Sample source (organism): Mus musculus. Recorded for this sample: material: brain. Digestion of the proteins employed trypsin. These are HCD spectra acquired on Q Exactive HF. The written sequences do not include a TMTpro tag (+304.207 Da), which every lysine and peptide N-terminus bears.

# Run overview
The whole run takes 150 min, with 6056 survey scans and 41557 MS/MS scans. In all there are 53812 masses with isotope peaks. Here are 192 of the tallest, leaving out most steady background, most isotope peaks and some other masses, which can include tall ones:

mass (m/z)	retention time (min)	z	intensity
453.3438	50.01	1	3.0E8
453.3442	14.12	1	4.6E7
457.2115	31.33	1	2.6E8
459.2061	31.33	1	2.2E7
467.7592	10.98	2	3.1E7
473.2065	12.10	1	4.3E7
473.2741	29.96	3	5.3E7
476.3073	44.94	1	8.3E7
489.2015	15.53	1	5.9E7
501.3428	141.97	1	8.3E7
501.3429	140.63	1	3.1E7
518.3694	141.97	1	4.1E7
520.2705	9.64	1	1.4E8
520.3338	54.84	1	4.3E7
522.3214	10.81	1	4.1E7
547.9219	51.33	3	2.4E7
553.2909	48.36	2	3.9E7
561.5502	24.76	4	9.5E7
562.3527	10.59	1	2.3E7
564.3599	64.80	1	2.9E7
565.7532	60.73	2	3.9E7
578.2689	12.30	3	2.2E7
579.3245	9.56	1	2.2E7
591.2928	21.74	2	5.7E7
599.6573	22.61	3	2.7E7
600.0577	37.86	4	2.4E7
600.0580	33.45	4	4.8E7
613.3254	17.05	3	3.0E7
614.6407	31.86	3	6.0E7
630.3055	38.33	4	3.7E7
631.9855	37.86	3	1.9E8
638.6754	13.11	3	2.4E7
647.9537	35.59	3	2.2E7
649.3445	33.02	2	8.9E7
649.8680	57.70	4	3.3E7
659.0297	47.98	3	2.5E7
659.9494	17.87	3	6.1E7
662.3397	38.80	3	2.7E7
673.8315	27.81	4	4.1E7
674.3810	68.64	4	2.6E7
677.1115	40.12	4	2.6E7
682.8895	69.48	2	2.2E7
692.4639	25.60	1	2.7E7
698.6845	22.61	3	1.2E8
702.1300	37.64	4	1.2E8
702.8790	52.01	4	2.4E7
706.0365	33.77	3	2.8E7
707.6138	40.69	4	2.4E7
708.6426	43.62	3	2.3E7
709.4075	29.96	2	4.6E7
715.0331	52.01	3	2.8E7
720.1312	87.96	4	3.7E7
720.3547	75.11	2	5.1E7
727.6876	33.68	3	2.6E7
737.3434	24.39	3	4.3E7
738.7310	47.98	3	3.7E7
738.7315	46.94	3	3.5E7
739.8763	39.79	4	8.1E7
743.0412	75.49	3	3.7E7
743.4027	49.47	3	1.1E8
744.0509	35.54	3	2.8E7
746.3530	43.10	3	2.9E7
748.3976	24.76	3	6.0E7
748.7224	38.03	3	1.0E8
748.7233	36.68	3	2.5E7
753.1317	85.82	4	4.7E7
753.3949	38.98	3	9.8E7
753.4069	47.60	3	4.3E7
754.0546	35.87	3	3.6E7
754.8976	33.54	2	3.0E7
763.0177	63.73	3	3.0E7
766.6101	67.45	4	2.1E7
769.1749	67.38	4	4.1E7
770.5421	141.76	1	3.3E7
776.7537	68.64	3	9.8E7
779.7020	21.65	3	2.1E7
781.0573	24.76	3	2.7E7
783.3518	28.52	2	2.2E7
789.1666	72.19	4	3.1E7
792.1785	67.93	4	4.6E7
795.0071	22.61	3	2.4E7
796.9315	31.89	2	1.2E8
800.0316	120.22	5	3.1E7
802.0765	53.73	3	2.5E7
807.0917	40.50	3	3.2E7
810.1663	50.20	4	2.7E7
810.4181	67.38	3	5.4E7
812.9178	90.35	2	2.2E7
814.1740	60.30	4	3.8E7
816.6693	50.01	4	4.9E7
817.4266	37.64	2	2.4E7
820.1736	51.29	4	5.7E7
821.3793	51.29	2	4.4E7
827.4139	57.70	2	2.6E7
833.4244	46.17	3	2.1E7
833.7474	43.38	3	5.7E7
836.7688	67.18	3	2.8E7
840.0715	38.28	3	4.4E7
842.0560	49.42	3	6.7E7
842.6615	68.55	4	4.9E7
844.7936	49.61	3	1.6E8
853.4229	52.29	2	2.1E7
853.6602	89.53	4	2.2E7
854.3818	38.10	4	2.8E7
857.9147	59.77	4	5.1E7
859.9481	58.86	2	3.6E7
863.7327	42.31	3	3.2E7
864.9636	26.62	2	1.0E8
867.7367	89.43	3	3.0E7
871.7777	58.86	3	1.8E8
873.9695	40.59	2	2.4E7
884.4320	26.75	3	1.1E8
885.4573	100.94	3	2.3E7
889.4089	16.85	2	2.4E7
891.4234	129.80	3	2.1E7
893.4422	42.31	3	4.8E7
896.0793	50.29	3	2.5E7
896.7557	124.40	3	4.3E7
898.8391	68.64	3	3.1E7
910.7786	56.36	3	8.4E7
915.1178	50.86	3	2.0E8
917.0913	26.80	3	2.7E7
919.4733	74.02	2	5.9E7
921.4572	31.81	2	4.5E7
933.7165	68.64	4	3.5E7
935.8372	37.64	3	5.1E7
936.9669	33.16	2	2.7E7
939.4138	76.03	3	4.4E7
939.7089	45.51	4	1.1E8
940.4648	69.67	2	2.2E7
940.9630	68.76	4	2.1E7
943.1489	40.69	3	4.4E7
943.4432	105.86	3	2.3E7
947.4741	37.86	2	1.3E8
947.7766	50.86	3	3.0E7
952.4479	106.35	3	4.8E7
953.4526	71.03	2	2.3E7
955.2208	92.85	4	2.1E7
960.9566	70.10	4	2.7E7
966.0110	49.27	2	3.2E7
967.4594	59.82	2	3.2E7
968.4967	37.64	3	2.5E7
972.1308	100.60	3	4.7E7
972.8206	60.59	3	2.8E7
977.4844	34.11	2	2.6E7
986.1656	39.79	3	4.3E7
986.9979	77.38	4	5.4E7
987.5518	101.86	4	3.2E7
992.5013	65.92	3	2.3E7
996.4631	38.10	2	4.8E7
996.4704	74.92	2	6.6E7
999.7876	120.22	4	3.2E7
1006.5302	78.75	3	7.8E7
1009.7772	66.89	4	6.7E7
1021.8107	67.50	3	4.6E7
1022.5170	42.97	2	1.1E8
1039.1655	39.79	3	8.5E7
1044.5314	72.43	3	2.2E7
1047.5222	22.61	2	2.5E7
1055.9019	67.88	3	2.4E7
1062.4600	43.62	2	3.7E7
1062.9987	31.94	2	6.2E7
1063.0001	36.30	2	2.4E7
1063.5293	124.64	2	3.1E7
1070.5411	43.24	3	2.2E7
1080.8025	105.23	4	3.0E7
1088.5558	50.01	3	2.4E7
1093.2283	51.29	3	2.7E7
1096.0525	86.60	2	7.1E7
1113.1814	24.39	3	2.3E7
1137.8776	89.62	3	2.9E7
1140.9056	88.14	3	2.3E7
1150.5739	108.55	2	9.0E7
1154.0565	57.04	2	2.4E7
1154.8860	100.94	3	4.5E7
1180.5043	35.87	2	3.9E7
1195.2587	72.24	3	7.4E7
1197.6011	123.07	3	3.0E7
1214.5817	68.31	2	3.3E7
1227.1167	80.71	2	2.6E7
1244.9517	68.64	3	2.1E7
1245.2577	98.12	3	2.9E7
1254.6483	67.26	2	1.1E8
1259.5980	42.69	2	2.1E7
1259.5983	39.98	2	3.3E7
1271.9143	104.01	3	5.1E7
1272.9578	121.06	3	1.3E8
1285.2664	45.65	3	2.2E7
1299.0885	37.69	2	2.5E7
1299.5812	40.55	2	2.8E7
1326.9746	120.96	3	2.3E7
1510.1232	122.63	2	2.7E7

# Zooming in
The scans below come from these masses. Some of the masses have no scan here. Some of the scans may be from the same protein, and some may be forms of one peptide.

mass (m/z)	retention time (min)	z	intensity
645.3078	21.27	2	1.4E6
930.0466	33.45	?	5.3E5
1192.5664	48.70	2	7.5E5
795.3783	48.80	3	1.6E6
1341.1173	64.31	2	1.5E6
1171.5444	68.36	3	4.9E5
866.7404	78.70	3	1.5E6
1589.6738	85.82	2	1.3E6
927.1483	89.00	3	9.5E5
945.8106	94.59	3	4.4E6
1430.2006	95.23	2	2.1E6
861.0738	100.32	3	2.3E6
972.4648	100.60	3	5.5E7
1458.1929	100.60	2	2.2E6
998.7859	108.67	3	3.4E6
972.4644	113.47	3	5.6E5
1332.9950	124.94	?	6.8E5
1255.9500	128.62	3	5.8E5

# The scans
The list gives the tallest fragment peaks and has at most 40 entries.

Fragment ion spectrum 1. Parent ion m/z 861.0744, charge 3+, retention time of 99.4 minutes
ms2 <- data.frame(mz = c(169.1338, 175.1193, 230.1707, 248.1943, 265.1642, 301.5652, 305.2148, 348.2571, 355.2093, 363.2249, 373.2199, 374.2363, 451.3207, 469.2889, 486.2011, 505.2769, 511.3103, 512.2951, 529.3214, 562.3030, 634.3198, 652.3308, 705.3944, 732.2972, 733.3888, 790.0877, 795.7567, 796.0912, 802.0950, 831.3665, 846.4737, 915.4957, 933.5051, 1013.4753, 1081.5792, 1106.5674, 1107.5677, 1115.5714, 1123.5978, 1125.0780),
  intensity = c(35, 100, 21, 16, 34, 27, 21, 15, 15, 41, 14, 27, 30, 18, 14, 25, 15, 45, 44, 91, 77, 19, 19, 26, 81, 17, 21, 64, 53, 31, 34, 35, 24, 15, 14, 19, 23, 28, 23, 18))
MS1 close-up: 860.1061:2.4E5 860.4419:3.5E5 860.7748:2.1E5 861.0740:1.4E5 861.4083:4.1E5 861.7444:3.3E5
Putative peptide: S(+79.97)MEVLSITDAGSGGS(+79.97)PVPTRR - 0.75; or S(+79.97)MEVLSITDAGS(+79.97)GGSPVPTRR - 0.15
From: Serine/threonine-protein kinase BRSK1 (Brsk1, Q5RJI5)
Annotated peaks for the leading candidate:
| m/z | ion |
|---|---|
| 175.1193 | y1 |
| 529.3214 | y4 |
| 265.1642 | y4^2+ |
| 363.2249 | y6^2+ |
| 732.2972 | b3 |
| 831.3665 | b4 |
| 511.3103 | y4-H2O |
| 512.2951 | y4-NH3 |
| 1123.5978 | y12-H3PO4 |
| 562.3030 | y12-H3PO4^2+ |
| 505.2769 | b2-H3PO4 |
| 634.3198 | b3-H3PO4 |
| 733.3888 | b4-H3PO4 |
| 846.4737 | b5-H3PO4 |
| 933.5051 | b6-H3PO4 |
| 1013.4753 | b6-H2O |
| 355.2093 | internal PTR |
| 305.2148 | intact tag |

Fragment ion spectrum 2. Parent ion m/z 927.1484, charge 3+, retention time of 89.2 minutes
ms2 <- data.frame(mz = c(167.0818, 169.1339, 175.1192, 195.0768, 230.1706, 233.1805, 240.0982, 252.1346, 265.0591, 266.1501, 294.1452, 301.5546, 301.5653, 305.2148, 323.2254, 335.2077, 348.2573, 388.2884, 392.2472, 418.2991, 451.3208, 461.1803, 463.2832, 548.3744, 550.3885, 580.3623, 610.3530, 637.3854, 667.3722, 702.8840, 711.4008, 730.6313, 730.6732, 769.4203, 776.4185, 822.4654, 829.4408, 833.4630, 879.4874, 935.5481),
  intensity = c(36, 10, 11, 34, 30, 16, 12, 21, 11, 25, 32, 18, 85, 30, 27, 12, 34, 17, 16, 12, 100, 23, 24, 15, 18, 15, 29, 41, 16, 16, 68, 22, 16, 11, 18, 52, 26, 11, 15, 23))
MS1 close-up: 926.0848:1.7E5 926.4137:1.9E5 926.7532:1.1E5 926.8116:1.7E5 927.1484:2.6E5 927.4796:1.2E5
Putative peptide: SAFTPATATGSS(+79.97)PSPVLGQGEK at M+1 - 0.25; or SAFTPAT(+79.97)ATGSSPSPVLGQGEK at M+1 - 0.25; or SAFTPATATGSSPS(+79.97)PVLGQGEK at M+1 - 0.25; or SAFTPATAT(+79.97)GSSPSPVLGQGEK at M+1 - 0.10
From: Intersectin-1 (Itsn1, Q9Z0R4)
Annotated peaks for the leading candidate:
| m/z | ion |
|---|---|
| 451.3208 | y1 |
| 580.3623 | y2 |
| 637.3854 | y3 |
| 822.4654 | y5 |
| 935.5481 | y6 |
| 392.2472 | b1 |
| 463.2832 | b2 |
| 610.3530 | b3 |
| 711.4008 | b4 |
| 879.4874 | b6 |
| 305.2148 | intact tag |

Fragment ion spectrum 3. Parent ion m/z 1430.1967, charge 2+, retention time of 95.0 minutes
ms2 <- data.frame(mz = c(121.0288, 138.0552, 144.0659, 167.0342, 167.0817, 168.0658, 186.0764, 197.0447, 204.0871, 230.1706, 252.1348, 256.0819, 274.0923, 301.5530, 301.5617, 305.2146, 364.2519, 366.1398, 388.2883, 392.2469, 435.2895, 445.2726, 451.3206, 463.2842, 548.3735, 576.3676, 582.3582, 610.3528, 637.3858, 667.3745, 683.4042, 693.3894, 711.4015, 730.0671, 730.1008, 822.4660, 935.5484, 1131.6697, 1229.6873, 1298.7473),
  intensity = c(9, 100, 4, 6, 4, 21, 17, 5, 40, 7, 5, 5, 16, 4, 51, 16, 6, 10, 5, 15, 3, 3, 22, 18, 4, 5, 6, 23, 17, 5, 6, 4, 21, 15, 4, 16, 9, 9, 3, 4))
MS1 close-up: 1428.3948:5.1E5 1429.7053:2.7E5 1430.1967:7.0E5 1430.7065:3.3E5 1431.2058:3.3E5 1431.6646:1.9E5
Putative peptide: SAFTPATATGSS(+79.97)PS(+79.97)PVLGQGEK at M+1 - 0.25; or SAFTPAT(+79.97)ATGSSPS(+79.97)PVLGQGEK at M+1 - 0.15; or SAFTPAT(+79.97)ATGSS(+79.97)PSPVLGQGEK at M+1 - 0.10; or SAFTPATATGS(+79.97)SPS(+79.97)PVLGQGEK at M+1 - 0.10
From: Intersectin-1 (Itsn1, Q9Z0R4), if the peptide is right
Annotated peaks for the leading candidate:
| m/z | ion |
|---|---|
| 451.3206 | y1 |
| 637.3858 | y3 |
| 822.4660 | y5 |
| 935.5484 | y6 |
| 1131.6697 | y8 |
| 392.2469 | b1 |
| 463.2842 | b2 |
| 610.3528 | b3 |
| 711.4015 | b4 |
| 445.2726 | b2-H2O |
| 693.3894 | b4-H2O |
| 364.2519 | a1 |
| 435.2895 | a2 |
| 582.3582 | a3 |
| 683.4042 | a4 |
| 305.2146 | intact tag |

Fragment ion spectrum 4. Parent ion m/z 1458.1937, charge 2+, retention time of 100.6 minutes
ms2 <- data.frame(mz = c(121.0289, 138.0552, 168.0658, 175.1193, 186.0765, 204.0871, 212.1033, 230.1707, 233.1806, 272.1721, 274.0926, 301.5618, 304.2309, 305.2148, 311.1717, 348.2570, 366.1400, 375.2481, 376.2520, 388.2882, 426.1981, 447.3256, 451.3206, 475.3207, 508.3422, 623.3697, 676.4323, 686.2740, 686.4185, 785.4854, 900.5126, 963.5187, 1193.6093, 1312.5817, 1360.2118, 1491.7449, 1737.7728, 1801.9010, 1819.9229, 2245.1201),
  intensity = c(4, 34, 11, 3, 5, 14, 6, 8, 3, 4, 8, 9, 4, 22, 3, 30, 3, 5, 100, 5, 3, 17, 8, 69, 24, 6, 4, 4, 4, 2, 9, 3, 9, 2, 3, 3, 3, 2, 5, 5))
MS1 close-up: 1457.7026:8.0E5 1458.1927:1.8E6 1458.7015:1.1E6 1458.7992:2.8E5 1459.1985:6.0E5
Putative peptide: AVPNVDAGSIIS(+79.97)DTERS(+79.97)DDGK at M+1 - 0.55; or AVPNVDAGS(+79.97)IISDTERS(+79.97)DDGK at M+1 - 0.35
From: Neurobeachin (Nbea, Q9EPN1)
Annotated peaks for the leading candidate:
| m/z | ion |
|---|---|
| 451.3206 | y1 |
| 508.3422 | y2 |
| 623.3697 | y3 |
| 376.2520 | b1 |
| 475.3207 | b2 |
| 686.4185 | b4 |
| 785.4854 | b5 |
| 900.5126 | b6 |
| 963.5187 | y6-H3PO4 |
| 1193.6093 | y8-H3PO4 |
| 1491.7449 | b12-NH3 |
| 348.2570 | a1 |
| 447.3256 | a2 |
| 212.1033 | internal PN |
| 311.1717 | internal VPN |
| 426.1981 | internal PNVD |
| 305.2148 | intact tag |

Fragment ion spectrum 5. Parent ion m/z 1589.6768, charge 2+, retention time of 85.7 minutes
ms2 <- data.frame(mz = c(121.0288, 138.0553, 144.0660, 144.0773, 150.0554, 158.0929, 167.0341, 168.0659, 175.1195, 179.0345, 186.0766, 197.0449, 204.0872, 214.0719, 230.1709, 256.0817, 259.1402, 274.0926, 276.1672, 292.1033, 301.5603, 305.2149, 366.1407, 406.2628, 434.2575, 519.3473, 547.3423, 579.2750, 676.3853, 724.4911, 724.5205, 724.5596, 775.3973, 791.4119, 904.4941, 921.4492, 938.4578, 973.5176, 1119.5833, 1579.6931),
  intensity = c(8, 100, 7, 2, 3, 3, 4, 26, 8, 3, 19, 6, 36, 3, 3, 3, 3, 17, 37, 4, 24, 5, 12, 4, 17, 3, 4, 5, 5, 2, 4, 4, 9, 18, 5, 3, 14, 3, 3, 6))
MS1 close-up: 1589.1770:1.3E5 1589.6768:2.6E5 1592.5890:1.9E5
Putative peptide: EIEDLSQS(+79.97)QS(+79.97)PESETDYPVSTDTR at M+1 - 0.30; or EIEDLSQSQS(+79.97)PES(+79.97)ETDYPVSTDTR at M+1 - 0.20; or EIEDLSQSQS(+79.97)PESET(+79.97)DYPVSTDTR at M+1 - 0.15; or EIEDLSQS(+79.97)QSPES(+79.97)ETDYPVSTDTR at M+1 - 0.10
From: Neurobeachin (Nbea, Q9EPN1), if the peptide is right
Annotated peaks for the leading candidate:
| m/z | ion |
|---|---|
| 175.1195 | y1 |
| 276.1672 | y2 |
| 579.2750 | y5 |
| 775.3973 | y7 |
| 938.4578 | y8 |
| 434.2575 | b1 |
| 547.3423 | b2 |
| 676.3853 | b3 |
| 791.4119 | b4 |
| 904.4941 | b5 |
| 1119.5833 | b7 |
| 158.0929 | y1-NH3 |
| 259.1402 | y2-NH3 |
| 1579.6931 | y14-NH3 |
| 973.5176 | b6-H2O |
| 406.2628 | a1 |
| 519.3473 | a2 |
| 305.2149 | intact tag |

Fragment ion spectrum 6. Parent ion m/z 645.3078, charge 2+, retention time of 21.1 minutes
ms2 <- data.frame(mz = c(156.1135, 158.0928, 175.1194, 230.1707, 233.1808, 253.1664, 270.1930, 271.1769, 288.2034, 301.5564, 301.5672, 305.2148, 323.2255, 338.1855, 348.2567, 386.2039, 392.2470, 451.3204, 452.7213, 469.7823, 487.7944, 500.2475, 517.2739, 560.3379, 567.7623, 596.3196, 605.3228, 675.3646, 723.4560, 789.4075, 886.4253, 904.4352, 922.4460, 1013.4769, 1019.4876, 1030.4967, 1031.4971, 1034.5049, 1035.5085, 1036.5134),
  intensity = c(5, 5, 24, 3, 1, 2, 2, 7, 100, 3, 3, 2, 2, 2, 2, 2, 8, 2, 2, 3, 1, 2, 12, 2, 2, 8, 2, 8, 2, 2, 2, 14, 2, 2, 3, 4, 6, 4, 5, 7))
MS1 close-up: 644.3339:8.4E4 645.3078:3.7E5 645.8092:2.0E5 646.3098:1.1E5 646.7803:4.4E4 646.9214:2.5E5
Putative peptide: SVS(+79.97)DNDIR - 0.95
From: Transitional endoplasmic reticulum ATPase (Vcp, Q01853)
Annotated peaks:
| m/z | ion |
|---|---|
| 175.1194 | y1 |
| 288.2034 | y2 |
| 517.2739 | y4 |
| 392.2470 | b1 |
| 158.0928 | y1-NH3 |
| 270.1930 | y2-H2O |
| 271.1769 | y2-NH3 |
| 386.2039 | y3-NH3 |
| 500.2475 | y4-NH3 |
| 560.3379 | b3-H3PO4 |
| 675.3646 | b4-H3PO4 |
| 789.4075 | b5-H3PO4 |
| 904.4352 | b6-H3PO4 |
| 596.3196 | precursor-H3PO4^2+ |
| 305.2148 | intact tag |

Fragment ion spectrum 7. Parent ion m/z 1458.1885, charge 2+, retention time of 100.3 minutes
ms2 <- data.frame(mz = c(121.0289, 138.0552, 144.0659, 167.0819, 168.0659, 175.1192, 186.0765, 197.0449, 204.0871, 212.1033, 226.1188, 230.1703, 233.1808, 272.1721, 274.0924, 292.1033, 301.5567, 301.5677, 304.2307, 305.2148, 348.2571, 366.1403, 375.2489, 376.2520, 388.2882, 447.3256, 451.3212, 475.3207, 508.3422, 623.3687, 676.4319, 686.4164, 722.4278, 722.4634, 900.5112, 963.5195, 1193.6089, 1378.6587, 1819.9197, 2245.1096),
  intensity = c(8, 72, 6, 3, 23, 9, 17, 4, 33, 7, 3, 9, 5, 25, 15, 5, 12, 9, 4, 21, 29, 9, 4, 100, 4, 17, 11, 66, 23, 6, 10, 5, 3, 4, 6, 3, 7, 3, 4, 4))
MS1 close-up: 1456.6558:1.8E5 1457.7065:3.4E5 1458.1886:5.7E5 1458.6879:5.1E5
Putative peptide: AVPNVDAGSIIS(+79.97)DTERS(+79.97)DDGK at M+1 - 0.50; or AVPNVDAGS(+79.97)IISDTERS(+79.97)DDGK at M+1 - 0.30
From: Neurobeachin (Nbea, Q9EPN1), if the peptide is right
Annotated peaks for the leading candidate:
| m/z | ion |
|---|---|
| 451.3212 | y1 |
| 508.3422 | y2 |
| 623.3687 | y3 |
| 376.2520 | b1 |
| 475.3207 | b2 |
| 686.4164 | b4 |
| 900.5112 | b6 |
| 963.5195 | y6-H3PO4 |
| 1193.6089 | y8-H3PO4 |
| 348.2571 | a1 |
| 447.3256 | a2 |
| 212.1033 | internal PN |
| 305.2148 | intact tag |

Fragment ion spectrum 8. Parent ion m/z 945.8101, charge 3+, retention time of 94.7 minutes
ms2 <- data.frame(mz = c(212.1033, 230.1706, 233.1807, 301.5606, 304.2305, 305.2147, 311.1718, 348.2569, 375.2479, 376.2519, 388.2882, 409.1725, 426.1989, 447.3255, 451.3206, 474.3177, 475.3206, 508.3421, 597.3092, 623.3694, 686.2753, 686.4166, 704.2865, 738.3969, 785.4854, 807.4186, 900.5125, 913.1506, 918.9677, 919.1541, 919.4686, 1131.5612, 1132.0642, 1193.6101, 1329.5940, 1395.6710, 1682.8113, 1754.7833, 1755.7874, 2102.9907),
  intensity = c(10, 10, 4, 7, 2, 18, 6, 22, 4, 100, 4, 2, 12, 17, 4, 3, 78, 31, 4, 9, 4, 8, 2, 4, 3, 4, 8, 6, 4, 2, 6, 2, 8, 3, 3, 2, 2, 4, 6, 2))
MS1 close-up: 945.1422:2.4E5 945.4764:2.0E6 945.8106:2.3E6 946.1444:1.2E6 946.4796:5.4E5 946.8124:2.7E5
Putative peptide: AVPNVDAGSIISDTERS(+79.97)DDGK at M+1 - 0.75; or AVPNVDAGSIISDT(+79.97)ERSDDGK at M+1 - 0.20
From: Neurobeachin (Nbea, Q9EPN1)
Annotated peaks for the leading candidate:
| m/z | ion |
|---|---|
| 451.3206 | y1 |
| 508.3421 | y2 |
| 623.3694 | y3 |
| 738.3969 | y4 |
| 376.2519 | b1 |
| 475.3206 | b2 |
| 686.4166 | b4 |
| 785.4854 | b5 |
| 900.5125 | b6 |
| 807.4186 | y5-H3PO4 |
| 1193.6101 | y8-H3PO4 |
| 597.3092 | y8-H3PO4^2+ |
| 1395.6710 | y10-H3PO4 |
| 918.9677 | y15-H3PO4^2+ |
| 1131.5612 | y19-H3PO4^2+ |
| 348.2569 | a1 |
| 447.3255 | a2 |
| 212.1033 | internal PN |
| 311.1718 | internal VPN |
| 426.1989 | internal PNVD |
| 305.2147 | intact tag |
| 919.4686 | y15-H3PO4^2+ isotope |
| 1132.0642 | y19-H3PO4^2+ isotope |

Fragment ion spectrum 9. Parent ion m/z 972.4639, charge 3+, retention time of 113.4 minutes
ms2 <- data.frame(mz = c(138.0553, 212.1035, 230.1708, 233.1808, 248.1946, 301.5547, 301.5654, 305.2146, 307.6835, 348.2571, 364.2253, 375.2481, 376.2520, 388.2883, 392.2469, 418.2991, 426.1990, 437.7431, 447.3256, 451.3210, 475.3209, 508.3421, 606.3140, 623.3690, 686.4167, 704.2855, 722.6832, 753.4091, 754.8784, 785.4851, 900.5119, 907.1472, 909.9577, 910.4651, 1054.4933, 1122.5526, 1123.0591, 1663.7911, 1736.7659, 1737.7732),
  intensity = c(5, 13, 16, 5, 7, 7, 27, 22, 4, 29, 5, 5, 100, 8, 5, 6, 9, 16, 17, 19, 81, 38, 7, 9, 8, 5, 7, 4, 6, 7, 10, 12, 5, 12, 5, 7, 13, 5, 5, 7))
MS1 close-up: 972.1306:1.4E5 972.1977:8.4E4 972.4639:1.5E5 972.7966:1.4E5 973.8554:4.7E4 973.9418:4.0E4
Putative peptide: AVPNVDAGS(+79.97)IIS(+79.97)DTERSDDGK at M+1 - 0.95
From: Neurobeachin (Nbea, Q9EPN1)
Annotated peaks:
| m/z | ion |
|---|---|
| 451.3210 | y1 |
| 508.3421 | y2 |
| 623.3690 | y3 |
| 606.3140 | y8^2+ |
| 376.2520 | b1 |
| 475.3209 | b2 |
| 686.4167 | b4 |
| 785.4851 | b5 |
| 900.5119 | b6 |
| 754.8784 | y11-H3PO4^2+ |
| 348.2571 | a1 |
| 447.3256 | a2 |
| 212.1035 | internal PN |
| 426.1990 | internal PNVD |
| 305.2146 | intact tag |

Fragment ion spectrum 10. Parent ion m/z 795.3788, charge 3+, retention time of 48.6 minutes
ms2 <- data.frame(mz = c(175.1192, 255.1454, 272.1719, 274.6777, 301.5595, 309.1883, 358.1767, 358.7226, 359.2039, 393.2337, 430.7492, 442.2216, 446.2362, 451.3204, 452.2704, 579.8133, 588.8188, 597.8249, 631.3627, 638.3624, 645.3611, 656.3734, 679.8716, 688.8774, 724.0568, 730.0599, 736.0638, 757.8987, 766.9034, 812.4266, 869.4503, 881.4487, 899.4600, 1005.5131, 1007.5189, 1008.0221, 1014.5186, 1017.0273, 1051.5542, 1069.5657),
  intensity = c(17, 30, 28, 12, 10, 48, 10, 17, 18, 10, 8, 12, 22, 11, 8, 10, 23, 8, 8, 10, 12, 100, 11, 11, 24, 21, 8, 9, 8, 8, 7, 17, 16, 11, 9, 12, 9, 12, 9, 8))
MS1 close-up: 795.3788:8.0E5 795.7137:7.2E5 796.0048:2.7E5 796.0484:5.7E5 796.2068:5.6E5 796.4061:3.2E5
Putative peptide: SRS(+79.97)VSGASTGLSSS(+79.97)PLSSPR - 0.85; or S(+79.97)RSVSGASTGLSSS(+79.97)PLSSPR - 0.05; or SRS(+79.97)VSGASTGLSS(+79.97)SPLSSPR - 0.05
From: Serine/threonine-protein kinase BRSK1 (Brsk1, Q5RJI5)
Annotated peaks for the leading candidate:
| m/z | ion |
|---|---|
| 175.1192 | y1 |
| 272.1719 | y2 |
| 359.2039 | y3 |
| 446.2362 | y4 |
| 656.3734 | y6 |
| 274.6777 | b2^2+ |
| 358.1767 | b3^2+ |
| 255.1454 | y2-NH3 |
| 638.3624 | y6-H2O |
| 812.4266 | y8-H3PO4 |
| 899.4600 | y9-H3PO4 |
| 1069.5657 | y11-H3PO4 |
| 309.1883 | b3-H3PO4^2+ |
| 358.7226 | b4-H3PO4^2+ |
| 442.2216 | b5-H2O^2+ |
| 430.7492 | b6-H3PO4^2+ |
| 588.8188 | b10-H3PO4^2+ |
| 645.3611 | b11-H3PO4^2+ |
| 688.8774 | b12-H3PO4^2+ |

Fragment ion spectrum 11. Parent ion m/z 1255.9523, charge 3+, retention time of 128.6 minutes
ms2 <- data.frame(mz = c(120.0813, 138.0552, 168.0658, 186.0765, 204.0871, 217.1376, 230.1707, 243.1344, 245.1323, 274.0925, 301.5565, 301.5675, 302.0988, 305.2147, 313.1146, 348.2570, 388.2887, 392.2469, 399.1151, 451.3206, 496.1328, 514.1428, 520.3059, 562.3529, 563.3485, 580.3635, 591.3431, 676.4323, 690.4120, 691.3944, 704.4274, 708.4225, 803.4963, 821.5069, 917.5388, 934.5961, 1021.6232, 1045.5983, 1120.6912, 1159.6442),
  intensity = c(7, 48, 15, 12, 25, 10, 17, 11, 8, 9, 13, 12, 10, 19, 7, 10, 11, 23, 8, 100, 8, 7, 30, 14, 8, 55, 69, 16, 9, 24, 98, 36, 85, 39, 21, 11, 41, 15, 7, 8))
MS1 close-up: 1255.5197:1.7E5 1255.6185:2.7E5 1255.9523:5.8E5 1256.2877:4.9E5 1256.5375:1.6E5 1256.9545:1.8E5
Putative peptide: SQAIVNQNS(+79.97)ETELMLEGDDDAVSLLQEK at M+1 - 0.65; or SQAIVNQNSET(+79.97)ELMLEGDDDAVSLLQEK at M+1 - 0.30
From: Neurobeachin (Nbea, Q9EPN1)
Annotated peaks for the leading candidate:
| m/z | ion |
|---|---|
| 451.3206 | y1 |
| 580.3635 | y2 |
| 708.4225 | y3 |
| 821.5069 | y4 |
| 934.5961 | y5 |
| 1021.6232 | y6 |
| 1120.6912 | y7 |
| 392.2469 | b1 |
| 520.3059 | b2 |
| 591.3431 | b3 |
| 704.4274 | b4 |
| 803.4963 | b5 |
| 917.5388 | b6 |
| 1045.5983 | b7 |
| 1159.6442 | b8 |
| 562.3529 | y2-H2O |
| 690.4120 | y3-H2O |
| 691.3944 | y3-NH3 |
| 563.3485 | a3 |
| 676.4323 | a4 |
| 217.1376 | internal LM-CO |
| 243.1344 | internal EL |
| 245.1323 | internal LM |
| 302.0988 | internal EGD |
| 305.2147 | intact tag |

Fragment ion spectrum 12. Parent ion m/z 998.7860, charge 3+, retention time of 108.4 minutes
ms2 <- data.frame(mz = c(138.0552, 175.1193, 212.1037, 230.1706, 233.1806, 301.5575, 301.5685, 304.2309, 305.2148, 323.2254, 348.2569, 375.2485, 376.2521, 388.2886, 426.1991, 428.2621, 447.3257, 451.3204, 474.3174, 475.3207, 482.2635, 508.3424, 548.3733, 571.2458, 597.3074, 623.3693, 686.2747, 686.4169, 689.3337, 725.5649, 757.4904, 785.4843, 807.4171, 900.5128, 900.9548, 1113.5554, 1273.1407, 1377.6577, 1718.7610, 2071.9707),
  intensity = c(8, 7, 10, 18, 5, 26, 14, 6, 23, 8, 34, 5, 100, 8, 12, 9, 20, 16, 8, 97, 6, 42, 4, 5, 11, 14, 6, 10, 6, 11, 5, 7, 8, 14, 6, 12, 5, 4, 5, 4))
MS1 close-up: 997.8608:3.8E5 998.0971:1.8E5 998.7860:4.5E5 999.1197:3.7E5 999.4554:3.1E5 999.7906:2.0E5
Putative peptide: AVPNVDAGS(+79.97)IIS(+79.97)DTERS(+79.97)DDGK - 0.75; or AVPNVDAGS(+79.97)IISDT(+79.97)ERS(+79.97)DDGK - 0.10; or AVPNVDAGSIIS(+79.97)DT(+79.97)ERS(+79.97)DDGK - 0.05
From: Neurobeachin (Nbea, Q9EPN1)
Annotated peaks for the leading candidate:
| m/z | ion |
|---|---|
| 451.3204 | y1 |
| 508.3424 | y2 |
| 623.3693 | y3 |
| 376.2521 | b1 |
| 475.3207 | b2 |
| 686.4169 | b4 |
| 785.4843 | b5 |
| 900.5128 | b6 |
| 807.4171 | y5-H3PO4 |
| 482.2635 | y6-H3PO4^2+ |
| 597.3074 | y8-H3PO4^2+ |
| 348.2569 | a1 |
| 447.3257 | a2 |
| 757.4904 | a5 |
| 212.1037 | internal PN |
| 426.1991 | internal PNVD |
| 305.2148 | intact tag |

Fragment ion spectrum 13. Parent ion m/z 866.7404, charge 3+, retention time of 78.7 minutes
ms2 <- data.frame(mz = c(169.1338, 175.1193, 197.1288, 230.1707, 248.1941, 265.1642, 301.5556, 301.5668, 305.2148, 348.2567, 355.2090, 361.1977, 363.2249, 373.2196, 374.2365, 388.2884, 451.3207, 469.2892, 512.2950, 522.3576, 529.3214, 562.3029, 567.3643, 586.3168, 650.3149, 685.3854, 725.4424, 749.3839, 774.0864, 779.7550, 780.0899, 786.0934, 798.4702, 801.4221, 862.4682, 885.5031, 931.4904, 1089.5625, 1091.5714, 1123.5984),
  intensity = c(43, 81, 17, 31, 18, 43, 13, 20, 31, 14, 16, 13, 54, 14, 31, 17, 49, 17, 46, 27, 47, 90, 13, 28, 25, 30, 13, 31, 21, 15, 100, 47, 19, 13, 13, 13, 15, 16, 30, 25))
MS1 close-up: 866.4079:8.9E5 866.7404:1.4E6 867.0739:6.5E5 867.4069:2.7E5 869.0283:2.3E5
Putative peptide: S(+79.97)M(+15.99)EVLSITDAGSGGS(+79.97)PVPTRR at M+1 - 0.85; or S(+79.97)M(+15.99)EVLSITDAGS(+79.97)GGSPVPTRR at M+1 - 0.05
From: Serine/threonine-protein kinase BRSK1 (Brsk1, Q5RJI5)
Annotated peaks for the leading candidate:
| m/z | ion |
|---|---|
| 175.1193 | y1 |
| 529.3214 | y4 |
| 265.1642 | y4^2+ |
| 725.4424 | y6 |
| 363.2249 | y6^2+ |
| 512.2950 | y4-NH3 |
| 1123.5984 | y12-H3PO4 |
| 562.3029 | y12-H3PO4^2+ |
| 650.3149 | b3-H3PO4 |
| 749.3839 | b4-H3PO4 |
| 862.4682 | b5-H3PO4 |
| 355.2090 | internal PTR |
| 305.2148 | intact tag |

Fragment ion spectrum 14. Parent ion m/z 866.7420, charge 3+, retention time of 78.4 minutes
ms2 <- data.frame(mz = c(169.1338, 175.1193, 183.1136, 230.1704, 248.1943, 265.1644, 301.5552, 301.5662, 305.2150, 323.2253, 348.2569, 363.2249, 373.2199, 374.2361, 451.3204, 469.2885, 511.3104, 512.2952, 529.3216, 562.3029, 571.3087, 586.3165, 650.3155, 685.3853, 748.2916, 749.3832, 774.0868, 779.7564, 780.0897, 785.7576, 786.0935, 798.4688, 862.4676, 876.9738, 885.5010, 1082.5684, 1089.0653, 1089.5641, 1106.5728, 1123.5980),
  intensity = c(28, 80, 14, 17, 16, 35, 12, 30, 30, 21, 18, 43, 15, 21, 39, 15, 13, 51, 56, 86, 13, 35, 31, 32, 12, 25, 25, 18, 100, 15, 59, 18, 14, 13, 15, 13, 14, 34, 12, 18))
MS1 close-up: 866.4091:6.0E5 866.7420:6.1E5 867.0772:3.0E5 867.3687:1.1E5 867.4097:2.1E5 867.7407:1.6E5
Putative peptide: S(+79.97)M(+15.99)EVLSITDAGSGGS(+79.97)PVPTRR at M+1 - 0.70; or S(+79.97)M(+15.99)EVLSITDAGS(+79.97)GGSPVPTRR at M+1 - 0.10
From: Serine/threonine-protein kinase BRSK1 (Brsk1, Q5RJI5)
Annotated peaks for the leading candidate:
| m/z | ion |
|---|---|
| 175.1193 | y1 |
| 529.3216 | y4 |
| 265.1644 | y4^2+ |
| 363.2249 | y6^2+ |
| 748.2916 | b3 |
| 511.3104 | y4-H2O |
| 512.2952 | y4-NH3 |
| 1123.5980 | y12-H3PO4 |
| 562.3029 | y12-H3PO4^2+ |
| 650.3155 | b3-H3PO4 |
| 749.3832 | b4-H3PO4 |
| 862.4676 | b5-H3PO4 |
| 305.2150 | intact tag |

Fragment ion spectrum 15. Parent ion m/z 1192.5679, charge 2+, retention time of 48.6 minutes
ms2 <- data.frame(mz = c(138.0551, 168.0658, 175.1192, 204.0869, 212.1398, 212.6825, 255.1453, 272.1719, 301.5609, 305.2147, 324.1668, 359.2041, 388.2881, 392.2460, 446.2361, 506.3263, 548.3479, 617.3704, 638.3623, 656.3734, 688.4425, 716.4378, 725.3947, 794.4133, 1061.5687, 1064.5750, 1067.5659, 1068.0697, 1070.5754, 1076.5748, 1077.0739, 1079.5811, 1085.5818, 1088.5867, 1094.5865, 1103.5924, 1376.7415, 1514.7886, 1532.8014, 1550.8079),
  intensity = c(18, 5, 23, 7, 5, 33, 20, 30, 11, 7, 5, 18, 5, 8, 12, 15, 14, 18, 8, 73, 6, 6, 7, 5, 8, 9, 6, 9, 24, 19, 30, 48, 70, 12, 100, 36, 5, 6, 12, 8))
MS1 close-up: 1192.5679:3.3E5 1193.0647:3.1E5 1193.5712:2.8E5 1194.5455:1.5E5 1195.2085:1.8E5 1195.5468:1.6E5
The same neutral mass as scan 10, in a different charge state and at about the same time. Recurring here: scan 10's y1, y2, y3, y4 and y6.
Putative peptide: SRS(+79.97)VSGASTGLSSS(+79.97)PLSSPR - 0.60; or SRSVS(+79.97)GASTGLSSS(+79.97)PLSSPR - 0.10; or SRSVSGAS(+79.97)TGLSSS(+79.97)PLSSPR - 0.10; or SRSVSGASTGLS(+79.97)SS(+79.97)PLSSPR - 0.05
From: Serine/threonine-protein kinase BRSK1 (Brsk1, Q5RJI5)
Annotated peaks for the leading candidate:
| m/z | ion |
|---|---|
| 175.1192 | y1 |
| 272.1719 | y2 |
| 359.2041 | y3 |
| 446.2361 | y4 |
| 656.3734 | y6 |
| 392.2460 | b1 |
| 548.3479 | b2 |
| 255.1453 | y2-NH3 |
| 638.3623 | y6-H2O |
| 725.3947 | y7-H3PO4 |
| 617.3704 | b3-H3PO4 |
| 716.4378 | b4-H3PO4 |
| 1376.7415 | b12-H3PO4 |
| 305.2147 | intact tag |

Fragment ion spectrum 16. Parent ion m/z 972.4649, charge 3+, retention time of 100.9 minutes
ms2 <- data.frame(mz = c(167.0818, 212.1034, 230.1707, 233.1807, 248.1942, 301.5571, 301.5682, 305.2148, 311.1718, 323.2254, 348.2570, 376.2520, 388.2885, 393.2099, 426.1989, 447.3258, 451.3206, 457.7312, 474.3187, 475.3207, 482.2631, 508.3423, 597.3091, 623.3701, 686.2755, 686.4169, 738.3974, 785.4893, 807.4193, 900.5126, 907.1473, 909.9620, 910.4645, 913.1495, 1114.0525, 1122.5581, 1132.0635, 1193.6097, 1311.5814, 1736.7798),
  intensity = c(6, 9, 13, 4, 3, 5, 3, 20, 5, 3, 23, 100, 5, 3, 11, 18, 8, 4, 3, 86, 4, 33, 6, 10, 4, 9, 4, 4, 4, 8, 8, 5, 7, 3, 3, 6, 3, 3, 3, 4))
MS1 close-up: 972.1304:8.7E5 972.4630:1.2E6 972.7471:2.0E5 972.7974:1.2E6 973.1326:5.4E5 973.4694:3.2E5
Putative peptide: AVPNVDAGS(+79.97)IISDTERS(+79.97)DDGK at M+1 - 0.55; or AVPNVDAGSIIS(+79.97)DTERS(+79.97)DDGK at M+1 - 0.40
From: Neurobeachin (Nbea, Q9EPN1)
Annotated peaks for the leading candidate:
| m/z | ion |
|---|---|
| 451.3206 | y1 |
| 508.3423 | y2 |
| 623.3701 | y3 |
| 738.3974 | y4 |
| 376.2520 | b1 |
| 475.3207 | b2 |
| 686.4169 | b4 |
| 785.4893 | b5 |
| 900.5126 | b6 |
| 807.4193 | y5-H3PO4 |
| 482.2631 | y6-H3PO4^2+ |
| 1193.6097 | y8-H3PO4 |
| 597.3091 | y8-H3PO4^2+ |
| 348.2570 | a1 |
| 447.3258 | a2 |
| 212.1034 | internal PN |
| 311.1718 | internal VPN |
| 426.1989 | internal PNVD |
| 305.2148 | intact tag |

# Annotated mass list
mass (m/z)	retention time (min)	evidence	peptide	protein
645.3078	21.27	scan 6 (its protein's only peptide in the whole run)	SVS(+79.97)DNDIR	Vcp (rests on one peptide)
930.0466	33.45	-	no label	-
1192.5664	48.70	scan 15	SRS(+79.97)VSGASTGLSSS(+79.97)PLSSPR (site uncertain)	Brsk1
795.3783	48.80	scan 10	SRS(+79.97)VSGASTGLSSS(+79.97)PLSSPR (site uncertain)	Brsk1
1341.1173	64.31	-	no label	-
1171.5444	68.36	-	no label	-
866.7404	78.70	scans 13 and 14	S(+79.97)M(+15.99)EVLSITDAGSGGS(+79.97)PVPTRR at M+1 (site uncertain)	Brsk1
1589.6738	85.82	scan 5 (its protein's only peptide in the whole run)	EIEDLSQS(+79.97)QS(+79.97)PESETDYPVSTDTR at M+1 (only a guess)	Nbea, if the peptide is right (rests on one peptide)
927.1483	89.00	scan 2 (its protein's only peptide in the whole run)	SAFTPATATGSS(+79.97)PSPVLGQGEK at M+1 (site uncertain)	Itsn1 (rests on one peptide)
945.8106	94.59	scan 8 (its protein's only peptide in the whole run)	AVPNVDAGSIISDTERS(+79.97)DDGK at M+1 (site uncertain)	Nbea (rests on one peptide)
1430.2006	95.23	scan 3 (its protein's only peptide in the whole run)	SAFTPATATGSS(+79.97)PS(+79.97)PVLGQGEK at M+1 (only a guess)	Itsn1, if the peptide is right (rests on one peptide)
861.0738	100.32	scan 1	S(+79.97)MEVLSITDAGSGGS(+79.97)PVPTRR (site uncertain)	Brsk1
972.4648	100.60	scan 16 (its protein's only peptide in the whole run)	AVPNVDAGS(+79.97)IISDTERS(+79.97)DDGK at M+1 (site uncertain)	Nbea (rests on one peptide)
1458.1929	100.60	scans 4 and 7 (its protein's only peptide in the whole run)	AVPNVDAGSIIS(+79.97)DTERS(+79.97)DDGK at M+1 (site uncertain)	Nbea (rests on one peptide)
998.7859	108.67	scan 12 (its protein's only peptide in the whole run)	AVPNVDAGS(+79.97)IIS(+79.97)DTERS(+79.97)DDGK (site uncertain)	Nbea (rests on one peptide)
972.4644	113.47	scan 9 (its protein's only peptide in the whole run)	AVPNVDAGS(+79.97)IIS(+79.97)DTERSDDGK at M+1	Nbea (rests on one peptide)
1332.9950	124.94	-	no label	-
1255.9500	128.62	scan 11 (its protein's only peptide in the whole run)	SQAIVNQNS(+79.97)ETELMLEGDDDAVSLLQEK at M+1 (site uncertain)	Nbea (rests on one peptide)

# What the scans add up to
- Scans 1, 10, 13, 14 and 15: 2 peptides of Serine/threonine-protein kinase BRSK1 (Brsk1, Q5RJI5). These scans cover residues 399-419 and 430-449 of its 778 residues.
- Scans 4, 8, 9, 11, 12 and 16: 2 peptides of Neurobeachin (Nbea, Q9EPN1). These scans cover residues 1241-1261 and 2106-2133 of its 2936 residues. Scans 5 and 7 may belong here too.